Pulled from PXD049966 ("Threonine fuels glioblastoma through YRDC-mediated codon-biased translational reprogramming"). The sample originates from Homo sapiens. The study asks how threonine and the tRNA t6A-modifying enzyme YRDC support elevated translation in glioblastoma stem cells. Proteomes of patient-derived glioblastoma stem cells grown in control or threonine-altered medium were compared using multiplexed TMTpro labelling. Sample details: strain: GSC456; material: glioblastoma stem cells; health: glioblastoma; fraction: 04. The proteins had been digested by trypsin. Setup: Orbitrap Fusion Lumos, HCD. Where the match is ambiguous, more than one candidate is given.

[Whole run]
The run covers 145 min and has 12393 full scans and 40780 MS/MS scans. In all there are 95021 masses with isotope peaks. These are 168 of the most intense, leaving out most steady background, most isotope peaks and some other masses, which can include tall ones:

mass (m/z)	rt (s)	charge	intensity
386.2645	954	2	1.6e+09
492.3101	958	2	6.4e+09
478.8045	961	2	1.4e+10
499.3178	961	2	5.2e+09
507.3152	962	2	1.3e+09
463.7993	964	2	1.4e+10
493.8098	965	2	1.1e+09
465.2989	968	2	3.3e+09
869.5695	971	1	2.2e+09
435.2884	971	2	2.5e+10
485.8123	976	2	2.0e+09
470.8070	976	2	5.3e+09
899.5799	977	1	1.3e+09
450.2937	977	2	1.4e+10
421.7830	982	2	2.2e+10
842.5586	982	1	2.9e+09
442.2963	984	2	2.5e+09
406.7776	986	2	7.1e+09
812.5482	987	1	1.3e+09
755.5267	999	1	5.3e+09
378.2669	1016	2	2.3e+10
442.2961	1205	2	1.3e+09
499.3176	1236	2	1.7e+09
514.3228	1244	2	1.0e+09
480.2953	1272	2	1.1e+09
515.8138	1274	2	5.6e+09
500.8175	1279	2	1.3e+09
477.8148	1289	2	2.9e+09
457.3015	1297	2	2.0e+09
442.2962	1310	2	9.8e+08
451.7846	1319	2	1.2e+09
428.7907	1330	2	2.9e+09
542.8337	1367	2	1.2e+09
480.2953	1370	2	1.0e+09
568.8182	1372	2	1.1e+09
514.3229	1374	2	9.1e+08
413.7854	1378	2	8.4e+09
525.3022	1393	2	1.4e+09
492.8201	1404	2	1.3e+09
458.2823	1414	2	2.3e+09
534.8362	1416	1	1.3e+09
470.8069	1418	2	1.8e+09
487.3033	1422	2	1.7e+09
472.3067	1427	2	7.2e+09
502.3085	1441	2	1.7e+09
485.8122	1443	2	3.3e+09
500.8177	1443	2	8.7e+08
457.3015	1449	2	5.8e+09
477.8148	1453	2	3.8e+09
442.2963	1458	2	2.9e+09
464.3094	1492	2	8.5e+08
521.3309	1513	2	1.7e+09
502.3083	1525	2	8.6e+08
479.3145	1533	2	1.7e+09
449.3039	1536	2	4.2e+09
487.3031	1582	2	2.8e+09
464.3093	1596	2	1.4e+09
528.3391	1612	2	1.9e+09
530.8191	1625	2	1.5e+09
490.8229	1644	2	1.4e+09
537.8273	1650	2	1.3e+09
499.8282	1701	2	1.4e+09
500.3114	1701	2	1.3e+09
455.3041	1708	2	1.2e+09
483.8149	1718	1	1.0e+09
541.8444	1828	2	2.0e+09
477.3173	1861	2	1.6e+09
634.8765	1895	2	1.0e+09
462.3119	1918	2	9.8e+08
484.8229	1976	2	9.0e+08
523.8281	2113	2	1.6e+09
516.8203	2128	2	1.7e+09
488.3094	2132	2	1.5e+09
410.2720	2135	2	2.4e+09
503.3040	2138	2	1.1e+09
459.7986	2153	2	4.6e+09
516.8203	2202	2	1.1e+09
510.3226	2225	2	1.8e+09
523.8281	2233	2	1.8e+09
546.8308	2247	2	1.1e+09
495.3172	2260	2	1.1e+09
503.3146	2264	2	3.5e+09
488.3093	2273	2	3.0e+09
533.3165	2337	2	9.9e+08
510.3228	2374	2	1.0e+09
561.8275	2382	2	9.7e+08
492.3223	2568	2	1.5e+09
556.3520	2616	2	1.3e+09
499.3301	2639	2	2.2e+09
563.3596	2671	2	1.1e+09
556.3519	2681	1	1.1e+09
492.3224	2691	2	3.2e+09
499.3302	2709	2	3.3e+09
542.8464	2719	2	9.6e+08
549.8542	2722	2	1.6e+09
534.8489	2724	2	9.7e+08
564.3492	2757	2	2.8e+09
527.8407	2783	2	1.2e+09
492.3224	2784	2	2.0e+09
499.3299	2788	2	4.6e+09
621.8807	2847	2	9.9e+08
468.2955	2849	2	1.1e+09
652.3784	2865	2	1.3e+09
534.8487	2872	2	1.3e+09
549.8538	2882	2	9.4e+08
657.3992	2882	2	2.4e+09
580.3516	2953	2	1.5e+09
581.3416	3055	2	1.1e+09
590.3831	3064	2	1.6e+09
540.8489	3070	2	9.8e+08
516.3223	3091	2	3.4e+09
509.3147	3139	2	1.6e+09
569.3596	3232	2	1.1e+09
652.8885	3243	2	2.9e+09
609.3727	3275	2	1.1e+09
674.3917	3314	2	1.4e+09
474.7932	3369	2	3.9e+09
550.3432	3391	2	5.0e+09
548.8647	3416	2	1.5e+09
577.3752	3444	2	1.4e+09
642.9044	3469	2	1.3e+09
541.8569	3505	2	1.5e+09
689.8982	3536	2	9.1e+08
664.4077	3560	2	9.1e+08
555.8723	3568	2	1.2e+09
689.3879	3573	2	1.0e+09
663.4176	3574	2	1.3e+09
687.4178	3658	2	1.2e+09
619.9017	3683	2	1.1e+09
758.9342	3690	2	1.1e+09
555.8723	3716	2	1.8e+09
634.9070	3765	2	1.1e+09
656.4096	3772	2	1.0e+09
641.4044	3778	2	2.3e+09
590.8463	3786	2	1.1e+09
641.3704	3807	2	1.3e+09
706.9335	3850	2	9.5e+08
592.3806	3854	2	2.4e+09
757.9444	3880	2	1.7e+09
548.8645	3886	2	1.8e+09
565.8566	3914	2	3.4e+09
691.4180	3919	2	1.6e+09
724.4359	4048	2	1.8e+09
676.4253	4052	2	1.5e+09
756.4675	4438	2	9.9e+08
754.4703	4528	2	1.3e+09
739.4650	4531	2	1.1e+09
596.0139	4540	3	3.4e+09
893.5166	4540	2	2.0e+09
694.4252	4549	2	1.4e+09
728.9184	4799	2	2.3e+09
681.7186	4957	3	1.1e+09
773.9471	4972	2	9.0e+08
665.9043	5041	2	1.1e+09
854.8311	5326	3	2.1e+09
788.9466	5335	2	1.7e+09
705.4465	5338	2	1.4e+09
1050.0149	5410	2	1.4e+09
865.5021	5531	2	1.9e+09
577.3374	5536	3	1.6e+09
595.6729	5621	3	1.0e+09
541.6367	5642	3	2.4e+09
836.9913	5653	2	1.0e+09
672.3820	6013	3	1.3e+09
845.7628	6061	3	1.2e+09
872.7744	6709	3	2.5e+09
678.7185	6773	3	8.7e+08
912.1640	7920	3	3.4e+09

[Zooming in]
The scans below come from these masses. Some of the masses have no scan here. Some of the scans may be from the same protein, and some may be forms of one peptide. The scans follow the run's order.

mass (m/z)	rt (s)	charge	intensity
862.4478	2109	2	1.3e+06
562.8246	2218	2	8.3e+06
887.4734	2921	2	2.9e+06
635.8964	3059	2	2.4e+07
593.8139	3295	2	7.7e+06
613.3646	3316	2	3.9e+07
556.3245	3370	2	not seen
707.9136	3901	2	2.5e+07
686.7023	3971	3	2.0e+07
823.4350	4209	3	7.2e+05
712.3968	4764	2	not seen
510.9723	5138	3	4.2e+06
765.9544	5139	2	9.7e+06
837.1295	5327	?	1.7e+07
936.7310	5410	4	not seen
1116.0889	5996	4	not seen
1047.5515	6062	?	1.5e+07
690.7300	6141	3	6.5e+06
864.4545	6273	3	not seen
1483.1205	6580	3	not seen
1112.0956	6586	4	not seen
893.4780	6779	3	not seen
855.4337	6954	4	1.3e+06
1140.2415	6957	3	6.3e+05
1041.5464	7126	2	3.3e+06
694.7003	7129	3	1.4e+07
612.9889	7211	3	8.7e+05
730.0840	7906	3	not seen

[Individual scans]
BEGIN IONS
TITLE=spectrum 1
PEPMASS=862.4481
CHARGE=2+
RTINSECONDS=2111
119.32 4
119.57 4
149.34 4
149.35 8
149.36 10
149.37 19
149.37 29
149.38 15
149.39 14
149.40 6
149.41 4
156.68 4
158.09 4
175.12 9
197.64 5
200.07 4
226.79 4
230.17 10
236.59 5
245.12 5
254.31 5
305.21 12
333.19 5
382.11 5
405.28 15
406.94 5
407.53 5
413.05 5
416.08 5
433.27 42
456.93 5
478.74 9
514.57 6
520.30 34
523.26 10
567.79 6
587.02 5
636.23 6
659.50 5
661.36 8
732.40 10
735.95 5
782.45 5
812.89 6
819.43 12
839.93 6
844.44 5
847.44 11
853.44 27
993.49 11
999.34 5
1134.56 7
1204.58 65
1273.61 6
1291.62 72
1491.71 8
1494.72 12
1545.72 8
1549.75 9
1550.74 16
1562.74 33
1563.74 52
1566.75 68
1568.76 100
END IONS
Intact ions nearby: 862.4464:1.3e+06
Assignment: (tmtpro)-QSPNSSSAAASVASR
Estimated confidence: 99%
Not ruled out: none
Ions assigned: y1-NH3 (158.09); y1 (175.12); y2-NH3 (245.12); intact tag (305.21); y3 (333.19); a1 (405.28); b1 (433.27); b2 (520.30); y7 (661.36); y8 (732.40); y9 (819.43); prec-H2O++ (853.44); y11 (993.49); b9 (1134.56); y13 (1204.58); y14-H2O (1273.61); y14 (1291.62)

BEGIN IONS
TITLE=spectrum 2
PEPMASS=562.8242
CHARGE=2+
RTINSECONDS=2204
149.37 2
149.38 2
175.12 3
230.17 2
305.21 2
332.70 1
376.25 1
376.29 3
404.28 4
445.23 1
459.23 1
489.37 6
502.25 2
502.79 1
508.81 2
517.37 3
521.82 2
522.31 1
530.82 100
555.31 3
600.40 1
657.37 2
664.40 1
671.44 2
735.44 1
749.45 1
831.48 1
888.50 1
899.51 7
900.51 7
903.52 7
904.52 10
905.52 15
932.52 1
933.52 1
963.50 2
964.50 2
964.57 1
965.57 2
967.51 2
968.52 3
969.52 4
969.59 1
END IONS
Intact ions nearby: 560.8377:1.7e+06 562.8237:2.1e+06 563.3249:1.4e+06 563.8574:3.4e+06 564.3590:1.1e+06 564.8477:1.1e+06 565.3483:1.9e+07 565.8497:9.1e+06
Assignment: (tmtpro)-VLM(ox)ATNR
Estimated confidence: 55%
Not ruled out: (tmtpro)-VIM(ox)ATNR 35%
The sequence fits with Ile and with Leu.
Ions assigned, assuming the first: y1 (175.12); intact tag (305.21); a1 (376.29); b1 (404.28); a2 (489.37); b2 (517.37); prec-CH4SO++ (530.82); b3-CH4SO (600.40); y6-CH4SO (657.37); b3 (664.40); b4-CH4SO (671.44); b4 (735.44); b6-H2O (932.52); b6-H2O isotope (933.52)

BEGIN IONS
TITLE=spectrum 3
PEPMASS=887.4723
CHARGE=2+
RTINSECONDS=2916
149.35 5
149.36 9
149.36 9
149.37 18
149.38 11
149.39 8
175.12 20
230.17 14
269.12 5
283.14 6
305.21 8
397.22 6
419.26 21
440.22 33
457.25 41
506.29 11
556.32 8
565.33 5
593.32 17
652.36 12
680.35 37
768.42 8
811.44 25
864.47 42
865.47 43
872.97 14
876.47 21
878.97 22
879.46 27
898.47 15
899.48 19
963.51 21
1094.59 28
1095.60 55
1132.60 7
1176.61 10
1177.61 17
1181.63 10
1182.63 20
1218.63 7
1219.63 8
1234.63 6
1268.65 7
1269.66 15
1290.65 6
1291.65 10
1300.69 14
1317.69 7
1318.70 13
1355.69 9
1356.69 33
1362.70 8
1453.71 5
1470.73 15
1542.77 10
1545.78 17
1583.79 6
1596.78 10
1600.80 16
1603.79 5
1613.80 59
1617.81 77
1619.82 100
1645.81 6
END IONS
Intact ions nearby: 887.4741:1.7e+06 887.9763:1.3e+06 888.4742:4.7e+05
Assignment: (tmtpro)-NSSSPVSPASVPGQR
Estimated confidence: 99%
Not ruled out: none
Ions assigned: y1 (175.12); int(PGQ) (283.14); intact tag (305.21); y8-H2O++ (397.22); b1 (419.26); y4-NH3 (440.22); y4 (457.25); b2 (506.29); y5 (556.32); a3 (565.33); b3 (593.32); a4 (652.36); b4 (680.35); y8 (811.44); b6 (876.47); y9 (898.47); b7 (963.51); y11 (1094.59); y12 (1181.63); b10 (1218.63); b10 isotope (1219.63); y13 (1268.65); b11 (1317.69); y14 (1355.69)

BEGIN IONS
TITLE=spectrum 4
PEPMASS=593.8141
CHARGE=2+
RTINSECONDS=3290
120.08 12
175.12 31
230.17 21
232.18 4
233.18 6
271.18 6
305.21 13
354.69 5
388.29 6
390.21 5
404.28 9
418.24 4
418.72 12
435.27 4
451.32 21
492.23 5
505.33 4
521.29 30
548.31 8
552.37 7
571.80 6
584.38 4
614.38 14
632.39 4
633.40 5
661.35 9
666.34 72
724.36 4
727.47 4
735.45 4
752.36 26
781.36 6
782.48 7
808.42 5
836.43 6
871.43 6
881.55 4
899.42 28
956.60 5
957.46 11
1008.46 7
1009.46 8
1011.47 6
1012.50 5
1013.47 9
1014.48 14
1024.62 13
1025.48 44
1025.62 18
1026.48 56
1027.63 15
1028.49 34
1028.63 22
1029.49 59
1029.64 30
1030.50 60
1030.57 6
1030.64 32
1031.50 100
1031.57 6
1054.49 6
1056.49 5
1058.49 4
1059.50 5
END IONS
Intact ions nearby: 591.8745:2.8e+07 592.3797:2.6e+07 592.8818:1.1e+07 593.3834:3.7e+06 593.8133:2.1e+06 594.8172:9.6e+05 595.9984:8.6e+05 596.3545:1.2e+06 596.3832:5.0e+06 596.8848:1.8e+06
Assignment: (tmtpro)-TDAC(cam)FIR
Estimated confidence: 98%
Not ruled out: none
Ions assigned: imm. F (120.08); y1 (175.12); y2-NH3 (271.18); intact tag (305.21); y3-NH3 (418.24); y3 (435.27); b2 (521.29); y5 (666.34); a4 (724.36); b4 (752.36); y6 (781.36); a5 (871.43); b5 (899.42); b6 (1012.50)

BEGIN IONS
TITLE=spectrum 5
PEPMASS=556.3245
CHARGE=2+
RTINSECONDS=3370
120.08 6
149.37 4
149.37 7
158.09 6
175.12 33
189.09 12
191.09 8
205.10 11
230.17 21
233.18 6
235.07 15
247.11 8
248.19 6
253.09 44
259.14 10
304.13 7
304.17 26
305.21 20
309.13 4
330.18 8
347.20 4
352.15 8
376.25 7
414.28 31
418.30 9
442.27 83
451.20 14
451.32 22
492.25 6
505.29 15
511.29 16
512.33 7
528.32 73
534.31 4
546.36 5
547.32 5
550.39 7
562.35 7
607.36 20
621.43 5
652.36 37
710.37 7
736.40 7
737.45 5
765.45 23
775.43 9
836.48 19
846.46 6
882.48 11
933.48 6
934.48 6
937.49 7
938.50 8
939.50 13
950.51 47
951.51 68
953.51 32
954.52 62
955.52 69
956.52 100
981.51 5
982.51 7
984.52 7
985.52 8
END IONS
Assignment: (tmtpro)-AEFIATR
Estimated confidence: 99%
Not ruled out: none
Ions assigned: imm. F (120.08); y1-NH3 (158.09); y1 (175.12); y2-NH3 (259.14); intact tag (305.21); y3-NH3 (330.18); y3 (347.20); b1 (376.25); y4-H2O (442.27); b2 (505.29); prec-H2O++ (547.32); y5 (607.36); b3 (652.36); y6 (736.40); a4 (737.45); b4 (765.45); b5 (836.48)

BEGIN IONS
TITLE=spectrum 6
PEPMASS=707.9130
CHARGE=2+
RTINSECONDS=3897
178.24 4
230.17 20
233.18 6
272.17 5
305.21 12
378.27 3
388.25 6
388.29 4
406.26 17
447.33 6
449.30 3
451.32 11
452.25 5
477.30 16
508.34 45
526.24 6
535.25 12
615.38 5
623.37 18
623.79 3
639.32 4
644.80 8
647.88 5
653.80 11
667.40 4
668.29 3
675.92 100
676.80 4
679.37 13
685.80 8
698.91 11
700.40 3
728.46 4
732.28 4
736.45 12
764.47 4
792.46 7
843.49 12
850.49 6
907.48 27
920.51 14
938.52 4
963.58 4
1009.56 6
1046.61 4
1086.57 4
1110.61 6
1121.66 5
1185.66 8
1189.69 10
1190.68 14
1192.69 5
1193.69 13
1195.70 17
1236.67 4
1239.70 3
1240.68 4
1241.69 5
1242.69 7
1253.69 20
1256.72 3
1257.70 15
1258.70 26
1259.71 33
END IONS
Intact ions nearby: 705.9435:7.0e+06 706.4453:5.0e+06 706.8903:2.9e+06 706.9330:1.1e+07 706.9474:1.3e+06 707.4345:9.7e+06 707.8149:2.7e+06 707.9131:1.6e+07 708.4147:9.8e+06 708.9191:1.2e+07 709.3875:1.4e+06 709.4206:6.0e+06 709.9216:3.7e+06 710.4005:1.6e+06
Assignment: (tmtpro)-M(ox)INIDGK(tmtpro)
Estimated confidence: 99%
Not ruled out: none
Ions assigned: intact tag (305.21); y1 (451.32); b1 (452.25); y2 (508.34); b3-CH4SO (615.38); y3 (623.37); prec-CH4SO++ (675.92); b3 (679.37); prec-H2O++ (698.91); b4-CH4SO (728.46); y4 (736.45); a4 (764.47); b4 (792.46); b5-CH4SO (843.49); y5 (850.49); b5 (907.48); y6 (963.58)

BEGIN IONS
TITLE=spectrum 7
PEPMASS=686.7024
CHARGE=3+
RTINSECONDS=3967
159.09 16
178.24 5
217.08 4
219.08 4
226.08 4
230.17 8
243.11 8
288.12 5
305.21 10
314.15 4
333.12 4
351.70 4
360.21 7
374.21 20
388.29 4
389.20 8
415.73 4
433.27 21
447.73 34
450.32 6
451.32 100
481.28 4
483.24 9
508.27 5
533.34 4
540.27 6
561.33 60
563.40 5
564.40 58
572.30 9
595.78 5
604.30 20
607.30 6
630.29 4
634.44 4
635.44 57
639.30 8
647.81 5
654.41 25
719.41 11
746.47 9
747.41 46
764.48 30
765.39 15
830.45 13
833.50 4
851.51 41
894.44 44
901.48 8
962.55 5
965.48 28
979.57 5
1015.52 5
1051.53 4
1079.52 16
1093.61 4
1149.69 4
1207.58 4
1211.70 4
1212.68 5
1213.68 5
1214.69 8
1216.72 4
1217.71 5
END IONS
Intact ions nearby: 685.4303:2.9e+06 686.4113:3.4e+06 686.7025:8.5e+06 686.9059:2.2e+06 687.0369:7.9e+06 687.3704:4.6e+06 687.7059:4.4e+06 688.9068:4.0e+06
Assignment: (tmtpro)-QQWM(ox)ANQSEALK(tmtpro)
Estimated confidence: 99%
Not ruled out: none
Ions assigned: imm. W (159.09); int(SE) (217.08); int(M(ox)A) (219.08); int(NQ) (243.11); int(SEA) (288.12); intact tag (305.21); int(ANQ) (314.15); int(M(ox)AN) (333.12); b1 (433.27); y1 (451.32); y6-H2O++ (481.28); a2 (533.34); b2 (561.33); y2 (564.40); y3 (635.44); a3 (719.41); y4-H2O (746.47); b3 (747.41); y4 (764.48); b4-CH4SO (830.45); y5-H2O (833.50); y5 (851.51); b4 (894.44); b5-CH4SO (901.48); y6-NH3 (962.55); b5 (965.48); y6 (979.57); b6-CH4SO (1015.52); a6 (1051.53); b6 (1079.52); y7 (1093.61); b7 (1207.58)

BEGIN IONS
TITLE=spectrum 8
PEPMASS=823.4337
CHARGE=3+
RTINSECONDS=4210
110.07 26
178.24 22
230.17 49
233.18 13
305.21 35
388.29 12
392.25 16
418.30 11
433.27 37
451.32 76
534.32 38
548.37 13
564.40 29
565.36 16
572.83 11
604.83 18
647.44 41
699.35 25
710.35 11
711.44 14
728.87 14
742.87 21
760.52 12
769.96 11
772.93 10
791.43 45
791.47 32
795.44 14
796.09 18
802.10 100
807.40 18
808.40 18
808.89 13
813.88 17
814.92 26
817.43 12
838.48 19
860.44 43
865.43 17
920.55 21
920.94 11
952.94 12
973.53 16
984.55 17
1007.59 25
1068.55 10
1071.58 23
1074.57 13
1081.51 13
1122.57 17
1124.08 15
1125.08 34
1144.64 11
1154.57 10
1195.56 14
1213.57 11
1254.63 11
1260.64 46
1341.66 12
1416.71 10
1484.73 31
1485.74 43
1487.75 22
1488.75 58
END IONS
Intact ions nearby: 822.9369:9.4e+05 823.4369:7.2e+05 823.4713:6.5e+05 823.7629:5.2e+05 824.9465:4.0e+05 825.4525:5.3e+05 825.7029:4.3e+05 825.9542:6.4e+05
Assignment: (tmtpro)-QTPNDLTGEHSC(cam)IM(ox)LK(tmtpro)
Estimated confidence: 99%
Not ruled out: none
Ions assigned: imm. H (110.07); intact tag (305.21); b1 (433.27); y1 (451.32); b2 (534.32); y2 (564.40); y7-CH4SO++ (572.83); y7++ (604.83); y3-CH4SO (647.44); b10++ (699.35); y3 (711.44); b11++ (742.87); y4-CH4SO (760.52); prec-CH4SO+++ (802.10); b12-H2O++ (813.88); prec-H2O+++ (817.43); b5 (860.44); y5-CH4SO (920.55); b14++ (952.94); b6 (973.53); y5 (984.55); y6-CH4SO (1007.59); y6 (1071.58); b7 (1074.57); y7-CH4SO (1144.64); b9 (1260.64); b11 (1484.73); b11 isotope (1485.74)

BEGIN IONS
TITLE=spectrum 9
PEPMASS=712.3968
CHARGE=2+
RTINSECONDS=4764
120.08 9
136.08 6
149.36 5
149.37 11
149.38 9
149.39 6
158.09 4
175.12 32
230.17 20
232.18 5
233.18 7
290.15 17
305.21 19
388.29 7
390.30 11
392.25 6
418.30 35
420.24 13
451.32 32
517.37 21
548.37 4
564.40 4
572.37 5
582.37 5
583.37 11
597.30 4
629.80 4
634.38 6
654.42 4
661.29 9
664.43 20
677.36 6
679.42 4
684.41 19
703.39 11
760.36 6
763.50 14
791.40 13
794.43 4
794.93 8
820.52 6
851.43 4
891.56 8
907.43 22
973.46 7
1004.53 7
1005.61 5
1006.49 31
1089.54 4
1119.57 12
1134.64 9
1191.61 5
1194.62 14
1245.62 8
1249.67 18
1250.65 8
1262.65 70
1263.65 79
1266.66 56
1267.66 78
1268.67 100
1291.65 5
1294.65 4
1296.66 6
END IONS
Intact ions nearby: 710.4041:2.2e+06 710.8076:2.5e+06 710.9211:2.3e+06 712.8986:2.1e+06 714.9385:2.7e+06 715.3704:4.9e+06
Assignment: (tmtpro)-LVFVGANEDR
Estimated confidence: 99%
Not ruled out: none
Ions assigned: imm. F (120.08); y1-NH3 (158.09); y1 (175.12); y2 (290.15); intact tag (305.21); a1 (390.30); b1 (418.30); b2 (517.37); y6 (661.29); b3 (664.43); prec-H2O++ (703.39); y7 (760.36); b4 (763.50); b5 (820.52); b6 (891.56); y8 (907.43); b7 (1005.61); y9 (1006.49); b8 (1134.64); b9 (1249.67)

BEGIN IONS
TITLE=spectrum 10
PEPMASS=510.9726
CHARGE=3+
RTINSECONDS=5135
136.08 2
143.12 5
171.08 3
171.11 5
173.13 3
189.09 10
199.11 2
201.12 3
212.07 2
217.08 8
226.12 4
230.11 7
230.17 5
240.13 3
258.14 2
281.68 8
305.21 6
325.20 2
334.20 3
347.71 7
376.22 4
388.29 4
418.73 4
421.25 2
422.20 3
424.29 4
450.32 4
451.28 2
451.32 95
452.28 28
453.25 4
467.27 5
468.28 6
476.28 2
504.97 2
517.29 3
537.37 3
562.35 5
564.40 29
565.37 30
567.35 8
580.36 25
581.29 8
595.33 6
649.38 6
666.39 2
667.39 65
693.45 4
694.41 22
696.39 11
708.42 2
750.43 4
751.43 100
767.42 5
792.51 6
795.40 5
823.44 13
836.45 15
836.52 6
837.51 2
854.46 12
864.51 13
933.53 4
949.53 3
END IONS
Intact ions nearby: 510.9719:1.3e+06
Assignment: (tmtpro)-FIEGISEK(tmtpro)
Estimated confidence: 99%
Not ruled out: none
Ions assigned: int(GI-CO) (143.12); int(GI) (171.11); int(IS-CO) (173.13); int(SE-CO) (189.09); int(IS) (201.12); int(SE) (217.08); int(GIS-H2O) (240.13); int(GIS) (258.14); y2-H2O++ (281.68); intact tag (305.21); y3-H2O++ (325.20); y3++ (334.20); a1 (424.29); y1 (451.32); b1 (452.28); prec-H2O+++ (504.97); a2 (537.37); y2-H2O (562.35); b2 (565.37); y2 (580.36); y3-H2O (649.38); y3 (667.39); b3 (694.41); b4 (751.43); a5 (836.52); y5 (837.51); b5 (864.51); b6-H2O (933.53)

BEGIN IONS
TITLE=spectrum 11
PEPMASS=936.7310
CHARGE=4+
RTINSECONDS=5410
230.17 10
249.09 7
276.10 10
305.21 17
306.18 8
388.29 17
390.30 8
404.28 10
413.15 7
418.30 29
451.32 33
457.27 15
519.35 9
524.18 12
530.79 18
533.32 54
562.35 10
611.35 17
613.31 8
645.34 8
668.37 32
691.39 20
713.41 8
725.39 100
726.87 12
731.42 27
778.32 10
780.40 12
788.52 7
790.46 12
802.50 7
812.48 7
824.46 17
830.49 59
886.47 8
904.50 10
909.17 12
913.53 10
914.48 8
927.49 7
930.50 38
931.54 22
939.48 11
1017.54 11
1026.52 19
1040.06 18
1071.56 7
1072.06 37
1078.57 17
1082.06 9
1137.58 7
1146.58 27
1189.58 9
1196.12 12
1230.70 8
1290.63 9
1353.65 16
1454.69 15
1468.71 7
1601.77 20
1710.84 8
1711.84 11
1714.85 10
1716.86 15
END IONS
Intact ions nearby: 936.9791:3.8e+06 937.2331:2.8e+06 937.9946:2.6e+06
Assignment: (tmtpro)-IDPTVTM(ox)M(ox)QVEEK(tmtpro)PDVTYSDVGGC(cam)K(tmtpro)
Estimated confidence: 99%
Not ruled out: none
Ions assigned: int(TM(ox)) (249.09); int(M(ox)Q) (276.10); intact tag (305.21); y2++ (306.18); a1 (390.30); b1 (418.30); y1 (451.32); int(TM(ox)M(ox)Q) (524.18); b2 (533.32); int(EK(tmtpro)) (562.35); y2 (611.35); y3 (668.37); int(EEK(tmtpro)) (691.39); b4-H2O (713.41); y4 (725.39); b4 (731.42); int(VEEK(tmtpro)) (790.46); a5 (802.50); b5-H2O (812.48); y5 (824.46); b5 (830.49); b6-H2O (913.53); b6 (931.54); y6 (939.48); y13++ (1017.54); y7 (1026.52); b13++ (1072.06); b7 (1078.57); y14++ (1082.06); y15-H2O++ (1137.58); y15++ (1146.58); y8 (1189.58); y16++ (1196.12); y9 (1290.63); y12 (1601.77)

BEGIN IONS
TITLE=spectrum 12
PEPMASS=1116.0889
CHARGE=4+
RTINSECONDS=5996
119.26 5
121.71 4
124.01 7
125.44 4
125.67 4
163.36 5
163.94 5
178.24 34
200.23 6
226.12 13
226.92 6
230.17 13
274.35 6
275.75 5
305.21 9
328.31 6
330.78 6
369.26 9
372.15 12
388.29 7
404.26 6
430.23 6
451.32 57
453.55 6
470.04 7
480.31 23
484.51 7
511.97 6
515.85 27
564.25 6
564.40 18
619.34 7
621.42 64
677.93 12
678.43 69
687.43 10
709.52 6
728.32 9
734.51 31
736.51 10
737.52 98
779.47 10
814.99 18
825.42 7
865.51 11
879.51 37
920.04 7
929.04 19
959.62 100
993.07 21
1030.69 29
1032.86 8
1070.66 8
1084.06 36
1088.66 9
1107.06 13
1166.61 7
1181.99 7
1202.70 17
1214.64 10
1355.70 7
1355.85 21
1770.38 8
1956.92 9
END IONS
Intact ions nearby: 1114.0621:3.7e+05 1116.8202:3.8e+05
Assignment: (tmtpro)-K(tmtpro)PPVPLDW(ox)AEVQSQGEETNASDQQNEPQLGLK(tmtpro)
Estimated confidence: 40%
Not ruled out: anything else 60%
Ions assigned: int(PQ) (226.12); intact tag (305.21); b1++ (369.26); int(DQQ) (372.15); y1 (451.32); y6++ (480.31); b4++ (515.85); y2 (564.40); int(PPVPLD) (619.34); y3 (621.42); b7++ (678.43); a1 (709.52); int(PLDW(ox)AE) (728.32); y4 (734.51); b1 (737.52); b8++ (779.47); b9++ (814.99); b10++ (879.51); b11-H2O++ (920.04); b11++ (929.04); y6 (959.62); b12++ (993.07); b4 (1030.69); y7-H2O (1070.66); y7 (1088.66); y8 (1202.70); b7 (1355.85)

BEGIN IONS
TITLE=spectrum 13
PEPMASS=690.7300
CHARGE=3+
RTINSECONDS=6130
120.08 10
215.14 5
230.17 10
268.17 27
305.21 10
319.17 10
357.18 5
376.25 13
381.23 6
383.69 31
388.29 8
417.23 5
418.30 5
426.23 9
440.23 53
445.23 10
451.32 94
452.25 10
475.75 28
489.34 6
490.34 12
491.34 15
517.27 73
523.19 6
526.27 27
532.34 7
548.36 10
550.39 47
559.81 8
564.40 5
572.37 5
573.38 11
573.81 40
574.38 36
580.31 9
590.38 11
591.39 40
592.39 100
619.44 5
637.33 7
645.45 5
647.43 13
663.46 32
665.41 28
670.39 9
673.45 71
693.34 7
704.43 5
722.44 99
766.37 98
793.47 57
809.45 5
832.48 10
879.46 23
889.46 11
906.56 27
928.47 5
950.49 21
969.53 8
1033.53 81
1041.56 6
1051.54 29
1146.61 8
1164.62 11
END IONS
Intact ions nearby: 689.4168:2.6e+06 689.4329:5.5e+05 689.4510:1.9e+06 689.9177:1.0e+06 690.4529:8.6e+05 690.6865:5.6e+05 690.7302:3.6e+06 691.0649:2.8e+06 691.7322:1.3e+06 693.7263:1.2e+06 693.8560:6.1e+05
Assignment: (tmtpro)-M(ox)QGEIATILAGDVK(tmtpro)
Estimated confidence: 99%
Not ruled out: none
Ions assigned: int(TI) (215.14); intact tag (305.21); int(LAGD) (357.18); y1 (451.32); b1 (452.25); y2 (550.39); b2 (580.31); b3 (637.33); y3 (665.41); y4-H2O (704.43); y4 (722.44); b4 (766.37); y5 (793.47); b5 (879.46); y6 (906.56); b6 (950.49); b7-H2O (1033.53); b7 (1051.54); b8-H2O (1146.61); b8 (1164.62)

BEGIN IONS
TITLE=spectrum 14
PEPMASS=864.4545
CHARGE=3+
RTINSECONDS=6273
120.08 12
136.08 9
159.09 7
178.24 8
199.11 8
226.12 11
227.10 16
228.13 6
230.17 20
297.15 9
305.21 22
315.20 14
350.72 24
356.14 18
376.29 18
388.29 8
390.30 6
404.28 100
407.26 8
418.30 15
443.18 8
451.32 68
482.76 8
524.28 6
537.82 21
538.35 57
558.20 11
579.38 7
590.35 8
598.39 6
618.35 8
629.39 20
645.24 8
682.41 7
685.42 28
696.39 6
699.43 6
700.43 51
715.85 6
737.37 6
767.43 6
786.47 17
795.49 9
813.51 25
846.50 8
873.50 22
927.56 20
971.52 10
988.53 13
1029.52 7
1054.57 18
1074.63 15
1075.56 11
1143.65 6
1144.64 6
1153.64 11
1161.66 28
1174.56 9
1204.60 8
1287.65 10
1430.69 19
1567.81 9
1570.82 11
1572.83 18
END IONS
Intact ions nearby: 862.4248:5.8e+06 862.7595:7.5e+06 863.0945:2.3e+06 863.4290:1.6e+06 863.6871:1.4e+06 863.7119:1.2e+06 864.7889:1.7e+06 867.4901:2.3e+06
Assignment: (tmtpro)-VPQALNFSPEESDSTFSK(tmtpro)
Estimated confidence: 99%
Not ruled out: none
Ions assigned: imm. F (120.08); int(PE-CO) (199.11); int(PQ) (226.12); int(PE) (227.10); int(LN) (228.13); int(PQA) (297.15); intact tag (305.21); int(PEE) (356.14); a1 (376.29); b1 (404.28); int(SPEE) (443.18); y1 (451.32); int(PQALN) (524.28); y2 (538.35); int(PEESD) (558.20); b3 (629.39); int(PEESDS) (645.24); y3 (685.42); b4 (700.43); y10++ (715.85); y4 (786.47); b5 (813.51); y5 (873.50); b6 (927.56); y6 (988.53); b7 (1074.63); y7 (1075.56); b8-H2O (1143.65); b8-NH3 (1144.64); b8 (1161.66); y8 (1204.60); y10 (1430.69)

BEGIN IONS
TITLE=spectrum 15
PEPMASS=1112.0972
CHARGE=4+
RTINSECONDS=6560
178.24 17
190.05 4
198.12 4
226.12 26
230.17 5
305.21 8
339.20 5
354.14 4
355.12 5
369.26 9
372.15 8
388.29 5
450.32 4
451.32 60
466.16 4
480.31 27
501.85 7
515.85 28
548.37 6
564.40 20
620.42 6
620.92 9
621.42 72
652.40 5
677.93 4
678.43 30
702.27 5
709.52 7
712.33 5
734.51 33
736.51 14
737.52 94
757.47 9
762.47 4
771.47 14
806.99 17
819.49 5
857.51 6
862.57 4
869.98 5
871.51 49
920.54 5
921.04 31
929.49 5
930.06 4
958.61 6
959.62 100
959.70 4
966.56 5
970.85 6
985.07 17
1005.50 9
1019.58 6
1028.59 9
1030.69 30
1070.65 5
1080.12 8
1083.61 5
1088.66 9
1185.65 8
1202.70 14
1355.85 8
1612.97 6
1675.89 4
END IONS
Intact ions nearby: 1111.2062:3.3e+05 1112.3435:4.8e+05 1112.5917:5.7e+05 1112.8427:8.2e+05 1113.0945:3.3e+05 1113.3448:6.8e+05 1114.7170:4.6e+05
Assignment: (tmtpro)-K(tmtpro)PPVPLDWAEVQSQGEETNASDQQNEPQLGLK(tmtpro)
Estimated confidence: 90%
Not ruled out: none
Ions assigned: int(PQ-CO) (198.12); int(PQ) (226.12); intact tag (305.21); int(PQL) (339.20); b1++ (369.26); int(DQQ) (372.15); y1 (451.32); y6++ (480.31); b4++ (515.85); y2 (564.40); b6++ (620.92); y3 (621.42); b7++ (678.43); a1 (709.52); int(PLDWAE) (712.33); y4 (734.51); b1 (737.52); b8-H2O++ (762.47); b8++ (771.47); b9++ (806.99); y5 (862.57); b10++ (871.51); b11++ (921.04); y6 (959.62); b12++ (985.07); b13-H2O++ (1019.58); b13++ (1028.59); b4 (1030.69); y7-H2O (1070.65); b14-H2O++ (1083.61); y7 (1088.66); b16++ (1185.65); y8 (1202.70); b7 (1355.85); b9 (1612.97)

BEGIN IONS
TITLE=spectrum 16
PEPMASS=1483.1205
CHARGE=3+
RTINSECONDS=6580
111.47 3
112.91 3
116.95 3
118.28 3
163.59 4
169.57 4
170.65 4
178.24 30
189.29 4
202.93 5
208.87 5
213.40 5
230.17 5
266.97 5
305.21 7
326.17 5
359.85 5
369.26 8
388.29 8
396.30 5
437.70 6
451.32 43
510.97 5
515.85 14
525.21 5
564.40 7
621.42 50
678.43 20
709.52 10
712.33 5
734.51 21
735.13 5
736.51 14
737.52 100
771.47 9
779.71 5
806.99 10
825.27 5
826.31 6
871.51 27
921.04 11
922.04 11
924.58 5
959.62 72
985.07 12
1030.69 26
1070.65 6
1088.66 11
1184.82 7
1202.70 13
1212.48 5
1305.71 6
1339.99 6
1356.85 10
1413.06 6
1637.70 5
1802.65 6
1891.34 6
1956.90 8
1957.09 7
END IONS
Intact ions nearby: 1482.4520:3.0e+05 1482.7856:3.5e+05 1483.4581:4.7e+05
Assignment: (tmtpro)-K(tmtpro)PPVPLDWAEVQSQGEETNASDQQNEPQLGLK(tmtpro) picked at isotope +2
Estimated confidence: 90%
Not ruled out: none
Ions assigned: intact tag (305.21); int(PLD) (326.17); b1++ (369.26); y1 (451.32); b4++ (515.85); y2 (564.40); y3 (621.42); b7++ (678.43); a1 (709.52); int(PLDWAE) (712.33); y4 (734.51); b1 (737.52); b8++ (771.47); b9++ (806.99); b10++ (871.51); b11++ (921.04); y6 (959.62); b12++ (985.07); b4 (1030.69); y7-H2O (1070.65); y7 (1088.66); y8 (1202.70)

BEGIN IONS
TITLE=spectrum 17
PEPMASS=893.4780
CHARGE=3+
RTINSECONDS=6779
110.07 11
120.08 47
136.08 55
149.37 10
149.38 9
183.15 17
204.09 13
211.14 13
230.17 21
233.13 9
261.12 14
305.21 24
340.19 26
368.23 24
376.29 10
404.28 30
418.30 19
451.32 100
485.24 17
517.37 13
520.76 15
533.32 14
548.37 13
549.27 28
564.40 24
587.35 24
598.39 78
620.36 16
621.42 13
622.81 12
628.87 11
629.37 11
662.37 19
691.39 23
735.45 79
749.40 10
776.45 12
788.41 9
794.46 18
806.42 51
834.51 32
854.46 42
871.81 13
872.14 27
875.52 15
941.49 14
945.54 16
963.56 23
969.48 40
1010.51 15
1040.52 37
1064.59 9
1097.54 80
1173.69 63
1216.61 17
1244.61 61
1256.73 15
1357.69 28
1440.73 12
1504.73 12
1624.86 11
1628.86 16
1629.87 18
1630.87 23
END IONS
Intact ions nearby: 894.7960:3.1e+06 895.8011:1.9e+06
Assignment: (tmtpro)-VEESGYAGFIM(ox)PIEVHFK(tmtpro) picked at isotope +1
Estimated confidence: 99%
Not ruled out: none
Ions assigned: imm. H (110.07); imm. F (120.08); imm. Y (136.08); int(PI-CO) (183.15); int(PI) (211.14); intact tag (305.21); int(PIE) (340.19); y3++ (368.23); a1 (376.29); b1 (404.28); y1 (451.32); b2 (533.32); y7++ (587.35); y2 (598.39); b3 (662.37); y3 (735.45); b4 (749.40); b5-H2O (788.41); b5 (806.42); y4 (834.51); prec-CH4SO+++ (871.81); prec-CH4SO+++ isotope (872.14); a6 (941.49); y5 (963.56); b6 (969.48); b7 (1040.52); b8 (1097.54); y7 (1173.69); a9 (1216.61); b9 (1244.61); y8-CH4SO (1256.73); b10 (1357.69); b11-CH4SO (1440.73); b11 (1504.73)

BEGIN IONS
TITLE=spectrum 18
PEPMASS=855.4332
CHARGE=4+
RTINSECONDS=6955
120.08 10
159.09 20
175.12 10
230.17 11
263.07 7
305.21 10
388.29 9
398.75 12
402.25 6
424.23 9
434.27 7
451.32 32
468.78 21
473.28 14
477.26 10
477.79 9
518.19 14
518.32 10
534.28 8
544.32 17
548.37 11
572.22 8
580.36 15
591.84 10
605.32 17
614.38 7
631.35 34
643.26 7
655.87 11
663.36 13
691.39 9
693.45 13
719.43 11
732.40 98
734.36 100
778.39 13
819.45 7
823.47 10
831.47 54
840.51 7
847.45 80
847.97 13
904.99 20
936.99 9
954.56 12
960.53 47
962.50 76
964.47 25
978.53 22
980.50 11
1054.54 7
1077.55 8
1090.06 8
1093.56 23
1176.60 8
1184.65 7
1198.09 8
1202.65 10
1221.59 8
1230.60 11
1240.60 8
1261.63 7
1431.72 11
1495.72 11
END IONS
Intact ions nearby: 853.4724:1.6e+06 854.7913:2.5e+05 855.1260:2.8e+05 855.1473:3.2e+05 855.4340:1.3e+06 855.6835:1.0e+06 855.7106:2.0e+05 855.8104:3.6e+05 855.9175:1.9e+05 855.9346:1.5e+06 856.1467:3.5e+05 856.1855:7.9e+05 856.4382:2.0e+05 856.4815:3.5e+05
Assignment: (tmtpro)-GDGAELIWDK(tmtpro)DDPSAM(ox)DFVTSAANLR
Estimated confidence: 99%
Not ruled out: none
Ions assigned: imm. F (120.08); imm. W (159.09); y1 (175.12); int(M(ox)D) (263.07); intact tag (305.21); y3 (402.25); y4 (473.28); b2 (477.26); int(PSAM(ox)D) (518.19); b3 (534.28); y5 (544.32); b4 (605.32); y6 (631.35); int(DK(tmtpro)D) (663.36); y7 (732.40); b5 (734.36); int(DK(tmtpro)DD) (778.39); a6 (819.45); y8 (831.47); b6 (847.45); b11++ (904.99); b7 (960.53); b12++ (962.50); y9 (978.53); b14++ (1054.54); b15++ (1090.06); y10 (1093.56); y11-CH4SO (1176.60); y11 (1240.60); b9 (1261.63); y14-CH4SO (1431.72); y14 (1495.72)
Probable co-eluting peptide: (tmtpro)-AHVLAASVEQATENFLEK(tmtpro)/3 at m/z 855.81, with y1 (451.32); y2 (580.36); y3 (693.45); y4 (840.51); y5 (954.56); y7 (1184.65)

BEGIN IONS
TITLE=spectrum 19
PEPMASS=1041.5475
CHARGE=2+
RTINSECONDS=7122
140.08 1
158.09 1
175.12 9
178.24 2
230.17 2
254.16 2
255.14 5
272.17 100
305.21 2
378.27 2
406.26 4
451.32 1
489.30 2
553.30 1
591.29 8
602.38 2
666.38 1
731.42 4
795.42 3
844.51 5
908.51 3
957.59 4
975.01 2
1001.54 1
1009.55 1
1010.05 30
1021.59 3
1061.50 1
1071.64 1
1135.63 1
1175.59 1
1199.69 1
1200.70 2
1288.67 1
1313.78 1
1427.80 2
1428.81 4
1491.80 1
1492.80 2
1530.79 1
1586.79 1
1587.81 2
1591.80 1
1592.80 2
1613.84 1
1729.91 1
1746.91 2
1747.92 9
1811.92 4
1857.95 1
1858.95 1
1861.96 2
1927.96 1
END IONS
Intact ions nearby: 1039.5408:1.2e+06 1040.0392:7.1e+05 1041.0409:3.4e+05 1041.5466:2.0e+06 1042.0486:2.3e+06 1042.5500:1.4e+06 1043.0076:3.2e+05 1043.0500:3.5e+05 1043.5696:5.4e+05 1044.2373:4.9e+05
Assignment: (tmtpro)-TM(ox)LELINQLDGFDPR
Estimated confidence: 99%
Not ruled out: none
Ions assigned: y1-NH3 (158.09); y1 (175.12); y2-H2O (254.16); y2-NH3 (255.14); y2 (272.17); intact tag (305.21); a1 (378.27); b1 (406.26); b2-CH4SO (489.30); b2 (553.30); y5 (591.29); b3-CH4SO (602.38); b3 (666.38); b4-CH4SO (731.42); b4 (795.42); b5-CH4SO (844.51); b5 (908.51); b6-CH4SO (957.59); prec-CH4SO++ (1009.55); b6 (1021.59); y9 (1061.50); b7-CH4SO (1071.64); b7 (1135.63); b8-CH4SO (1199.69); b10-CH4SO (1427.80); b10 (1491.80); b10 isotope (1492.80); b13-CH4SO (1746.91)

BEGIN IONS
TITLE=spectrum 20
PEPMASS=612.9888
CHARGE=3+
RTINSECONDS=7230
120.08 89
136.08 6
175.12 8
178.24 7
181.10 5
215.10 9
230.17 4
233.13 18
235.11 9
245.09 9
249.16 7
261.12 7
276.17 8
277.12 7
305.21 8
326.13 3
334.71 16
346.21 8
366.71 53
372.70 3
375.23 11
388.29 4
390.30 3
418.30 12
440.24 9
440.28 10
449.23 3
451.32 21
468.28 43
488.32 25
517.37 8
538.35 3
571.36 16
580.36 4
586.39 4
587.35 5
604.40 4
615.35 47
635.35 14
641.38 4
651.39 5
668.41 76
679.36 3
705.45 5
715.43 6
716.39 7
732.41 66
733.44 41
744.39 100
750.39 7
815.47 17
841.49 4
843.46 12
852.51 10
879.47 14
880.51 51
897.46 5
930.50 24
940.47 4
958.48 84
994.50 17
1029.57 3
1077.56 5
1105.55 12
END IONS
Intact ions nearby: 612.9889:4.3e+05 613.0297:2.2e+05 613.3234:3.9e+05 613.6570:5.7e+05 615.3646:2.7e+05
Assignment: (tmtpro)-YFEVDFPM(ox)IVTR
Estimated confidence: 99%
Not ruled out: none
Ions assigned: imm. F (120.08); imm. Y (136.08); y1 (175.12); int(VD) (215.10); int(PM(ox)) (245.09); y2 (276.17); int(FE) (277.12); intact tag (305.21); y6-CH4SO++ (334.71); y6++ (366.71); y3 (375.23); y7++ (440.24); a1 (440.28); b1 (468.28); y4 (488.32); y5-CH4SO (571.36); a2 (587.35); b2 (615.35); y5 (635.35); y6-CH4SO (668.41); a3 (716.39); y6 (732.41); b3 (744.39); y7-CH4SO (815.47); b4 (843.46); y7 (879.47); y8-CH4SO (930.50); b5-H2O (940.47); b5 (958.48); y8 (994.50); y9-CH4SO (1029.57); a6 (1077.56); b6 (1105.55)

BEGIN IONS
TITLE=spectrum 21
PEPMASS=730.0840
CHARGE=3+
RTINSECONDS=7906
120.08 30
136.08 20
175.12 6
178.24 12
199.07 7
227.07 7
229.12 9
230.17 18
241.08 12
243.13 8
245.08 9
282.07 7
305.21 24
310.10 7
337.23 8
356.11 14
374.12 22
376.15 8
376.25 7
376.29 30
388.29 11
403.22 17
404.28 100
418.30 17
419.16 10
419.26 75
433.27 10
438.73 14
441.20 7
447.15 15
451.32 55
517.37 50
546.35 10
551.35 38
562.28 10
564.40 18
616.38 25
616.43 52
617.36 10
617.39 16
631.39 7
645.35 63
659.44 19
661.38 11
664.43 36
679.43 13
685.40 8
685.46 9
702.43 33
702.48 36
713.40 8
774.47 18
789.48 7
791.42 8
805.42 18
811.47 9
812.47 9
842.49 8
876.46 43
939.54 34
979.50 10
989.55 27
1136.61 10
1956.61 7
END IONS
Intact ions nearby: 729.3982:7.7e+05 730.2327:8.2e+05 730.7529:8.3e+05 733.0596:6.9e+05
Assignment: (tmtpro)-EELEALFLPYDLK(tmtpro)
Estimated confidence: 99%
Not ruled out: none
Ions assigned: imm. F (120.08); imm. Y (136.08); intact tag (305.21); int(PYD) (376.15); y1 (451.32); y2 (564.40); y3 (679.43); b4 (805.42); y4 (842.49); b5 (876.46); y5 (939.54); b6 (989.55); b7 (1136.61)

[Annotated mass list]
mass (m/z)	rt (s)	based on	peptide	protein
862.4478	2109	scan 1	(tmtpro)-QSPNSSSAAASVASR	IRF2BPL
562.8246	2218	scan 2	(tmtpro)-VLM(ox)ATNR (I or L uncertain)	PSMC2 (or a close relative)
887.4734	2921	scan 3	(tmtpro)-NSSSPVSPASVPGQR	IRF2BPL
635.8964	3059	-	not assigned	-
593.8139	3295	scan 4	(tmtpro)-TDAC(cam)FIR	PSMC2
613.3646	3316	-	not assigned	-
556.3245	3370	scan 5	(tmtpro)-AEFIATR	VPS35L
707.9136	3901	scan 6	(tmtpro)-M(ox)INIDGK(tmtpro)	VPS35L
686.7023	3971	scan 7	(tmtpro)-QQWM(ox)ANQSEALK(tmtpro)	IRF2BPL
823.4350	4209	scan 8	(tmtpro)-QTPNDLTGEHSC(cam)IM(ox)LK(tmtpro)	NAT10
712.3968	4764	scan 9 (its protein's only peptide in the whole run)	(tmtpro)-LVFVGANEDR	PEX6 (rests on one peptide)
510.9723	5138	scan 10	(tmtpro)-FIEGISEK(tmtpro)	NAT10
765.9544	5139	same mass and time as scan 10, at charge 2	(tmtpro)-FIEGISEK(tmtpro)	NAT10
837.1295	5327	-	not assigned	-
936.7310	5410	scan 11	(tmtpro)-IDPTVTM(ox)M(ox)QVEEK(tmtpro)PDVTYSDVGGC(cam)K(tmtpro)	PSMC2
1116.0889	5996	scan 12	(tmtpro)-K(tmtpro)PPVPLDW(ox)AEVQSQGEETNASDQQNEPQLGLK(tmtpro) (only a guess)	UBA2, if the peptide is right
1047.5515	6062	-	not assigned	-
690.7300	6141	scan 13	(tmtpro)-M(ox)QGEIATILAGDVK(tmtpro)	IRF2BPL (or a close relative)
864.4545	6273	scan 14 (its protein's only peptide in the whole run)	(tmtpro)-VPQALNFSPEESDSTFSK(tmtpro)	GTSE1 (rests on one peptide)
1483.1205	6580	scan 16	(tmtpro)-K(tmtpro)PPVPLDWAEVQSQGEETNASDQQNEPQLGLK(tmtpro) picked at isotope +2	UBA2
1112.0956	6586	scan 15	(tmtpro)-K(tmtpro)PPVPLDWAEVQSQGEETNASDQQNEPQLGLK(tmtpro)	UBA2
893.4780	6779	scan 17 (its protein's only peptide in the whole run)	(tmtpro)-VEESGYAGFIM(ox)PIEVHFK(tmtpro) picked at isotope +1	MLLT1 (rests on one peptide)
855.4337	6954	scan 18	(tmtpro)-GDGAELIWDK(tmtpro)DDPSAM(ox)DFVTSAANLR	UBA2
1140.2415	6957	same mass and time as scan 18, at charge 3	(tmtpro)-GDGAELIWDK(tmtpro)DDPSAM(ox)DFVTSAANLR	UBA2
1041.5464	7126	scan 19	(tmtpro)-TM(ox)LELINQLDGFDPR	PSMC2
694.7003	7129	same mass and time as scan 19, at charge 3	(tmtpro)-TM(ox)LELINQLDGFDPR	PSMC2
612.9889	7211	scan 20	(tmtpro)-YFEVDFPM(ox)IVTR	LCMT1
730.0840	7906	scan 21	(tmtpro)-EELEALFLPYDLK(tmtpro)	NAT10

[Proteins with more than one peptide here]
- Scans 1, 3, 7 and 13: 4 peptides of Probable E3 ubiquitin-protein ligase IRF2BPL (IRF2BPL, Q9H1B7). These scans cover residues 214-228, 567-578, 656-670 and 776-789 of its 796 residues. 1 of the peptides could also come from a close relative.
- Scans 2, 4, 11 and 19: 4 peptides of 26S proteasome regulatory subunit 7 (PSMC2, P35998). These scans cover residues 157-181, 233-239, 298-312 and 317-323 of its 433 residues. 1 of the peptides could also come from a close relative.
- Scans 5 and 6: 2 peptides of VPS35 endosomal protein-sorting factor-like (VPS35L, Q7Z3J2). These scans cover residues 437-443 and 758-764 of its 963 residues.
- Scans 8, 10 and 21: 3 peptides of RNA cytidine acetyltransferase (NAT10, Q9H0A0). These scans cover residues 267-274, 735-750 and 811-823 of its 1025 residues.
- Scans 15, 16 and 18: 2 peptides of SUMO-activating enzyme subunit 2 (UBA2, Q9UBT2). These scans cover residues 277-308 and 337-362 of its 640 residues. Scan 12 may belong here too.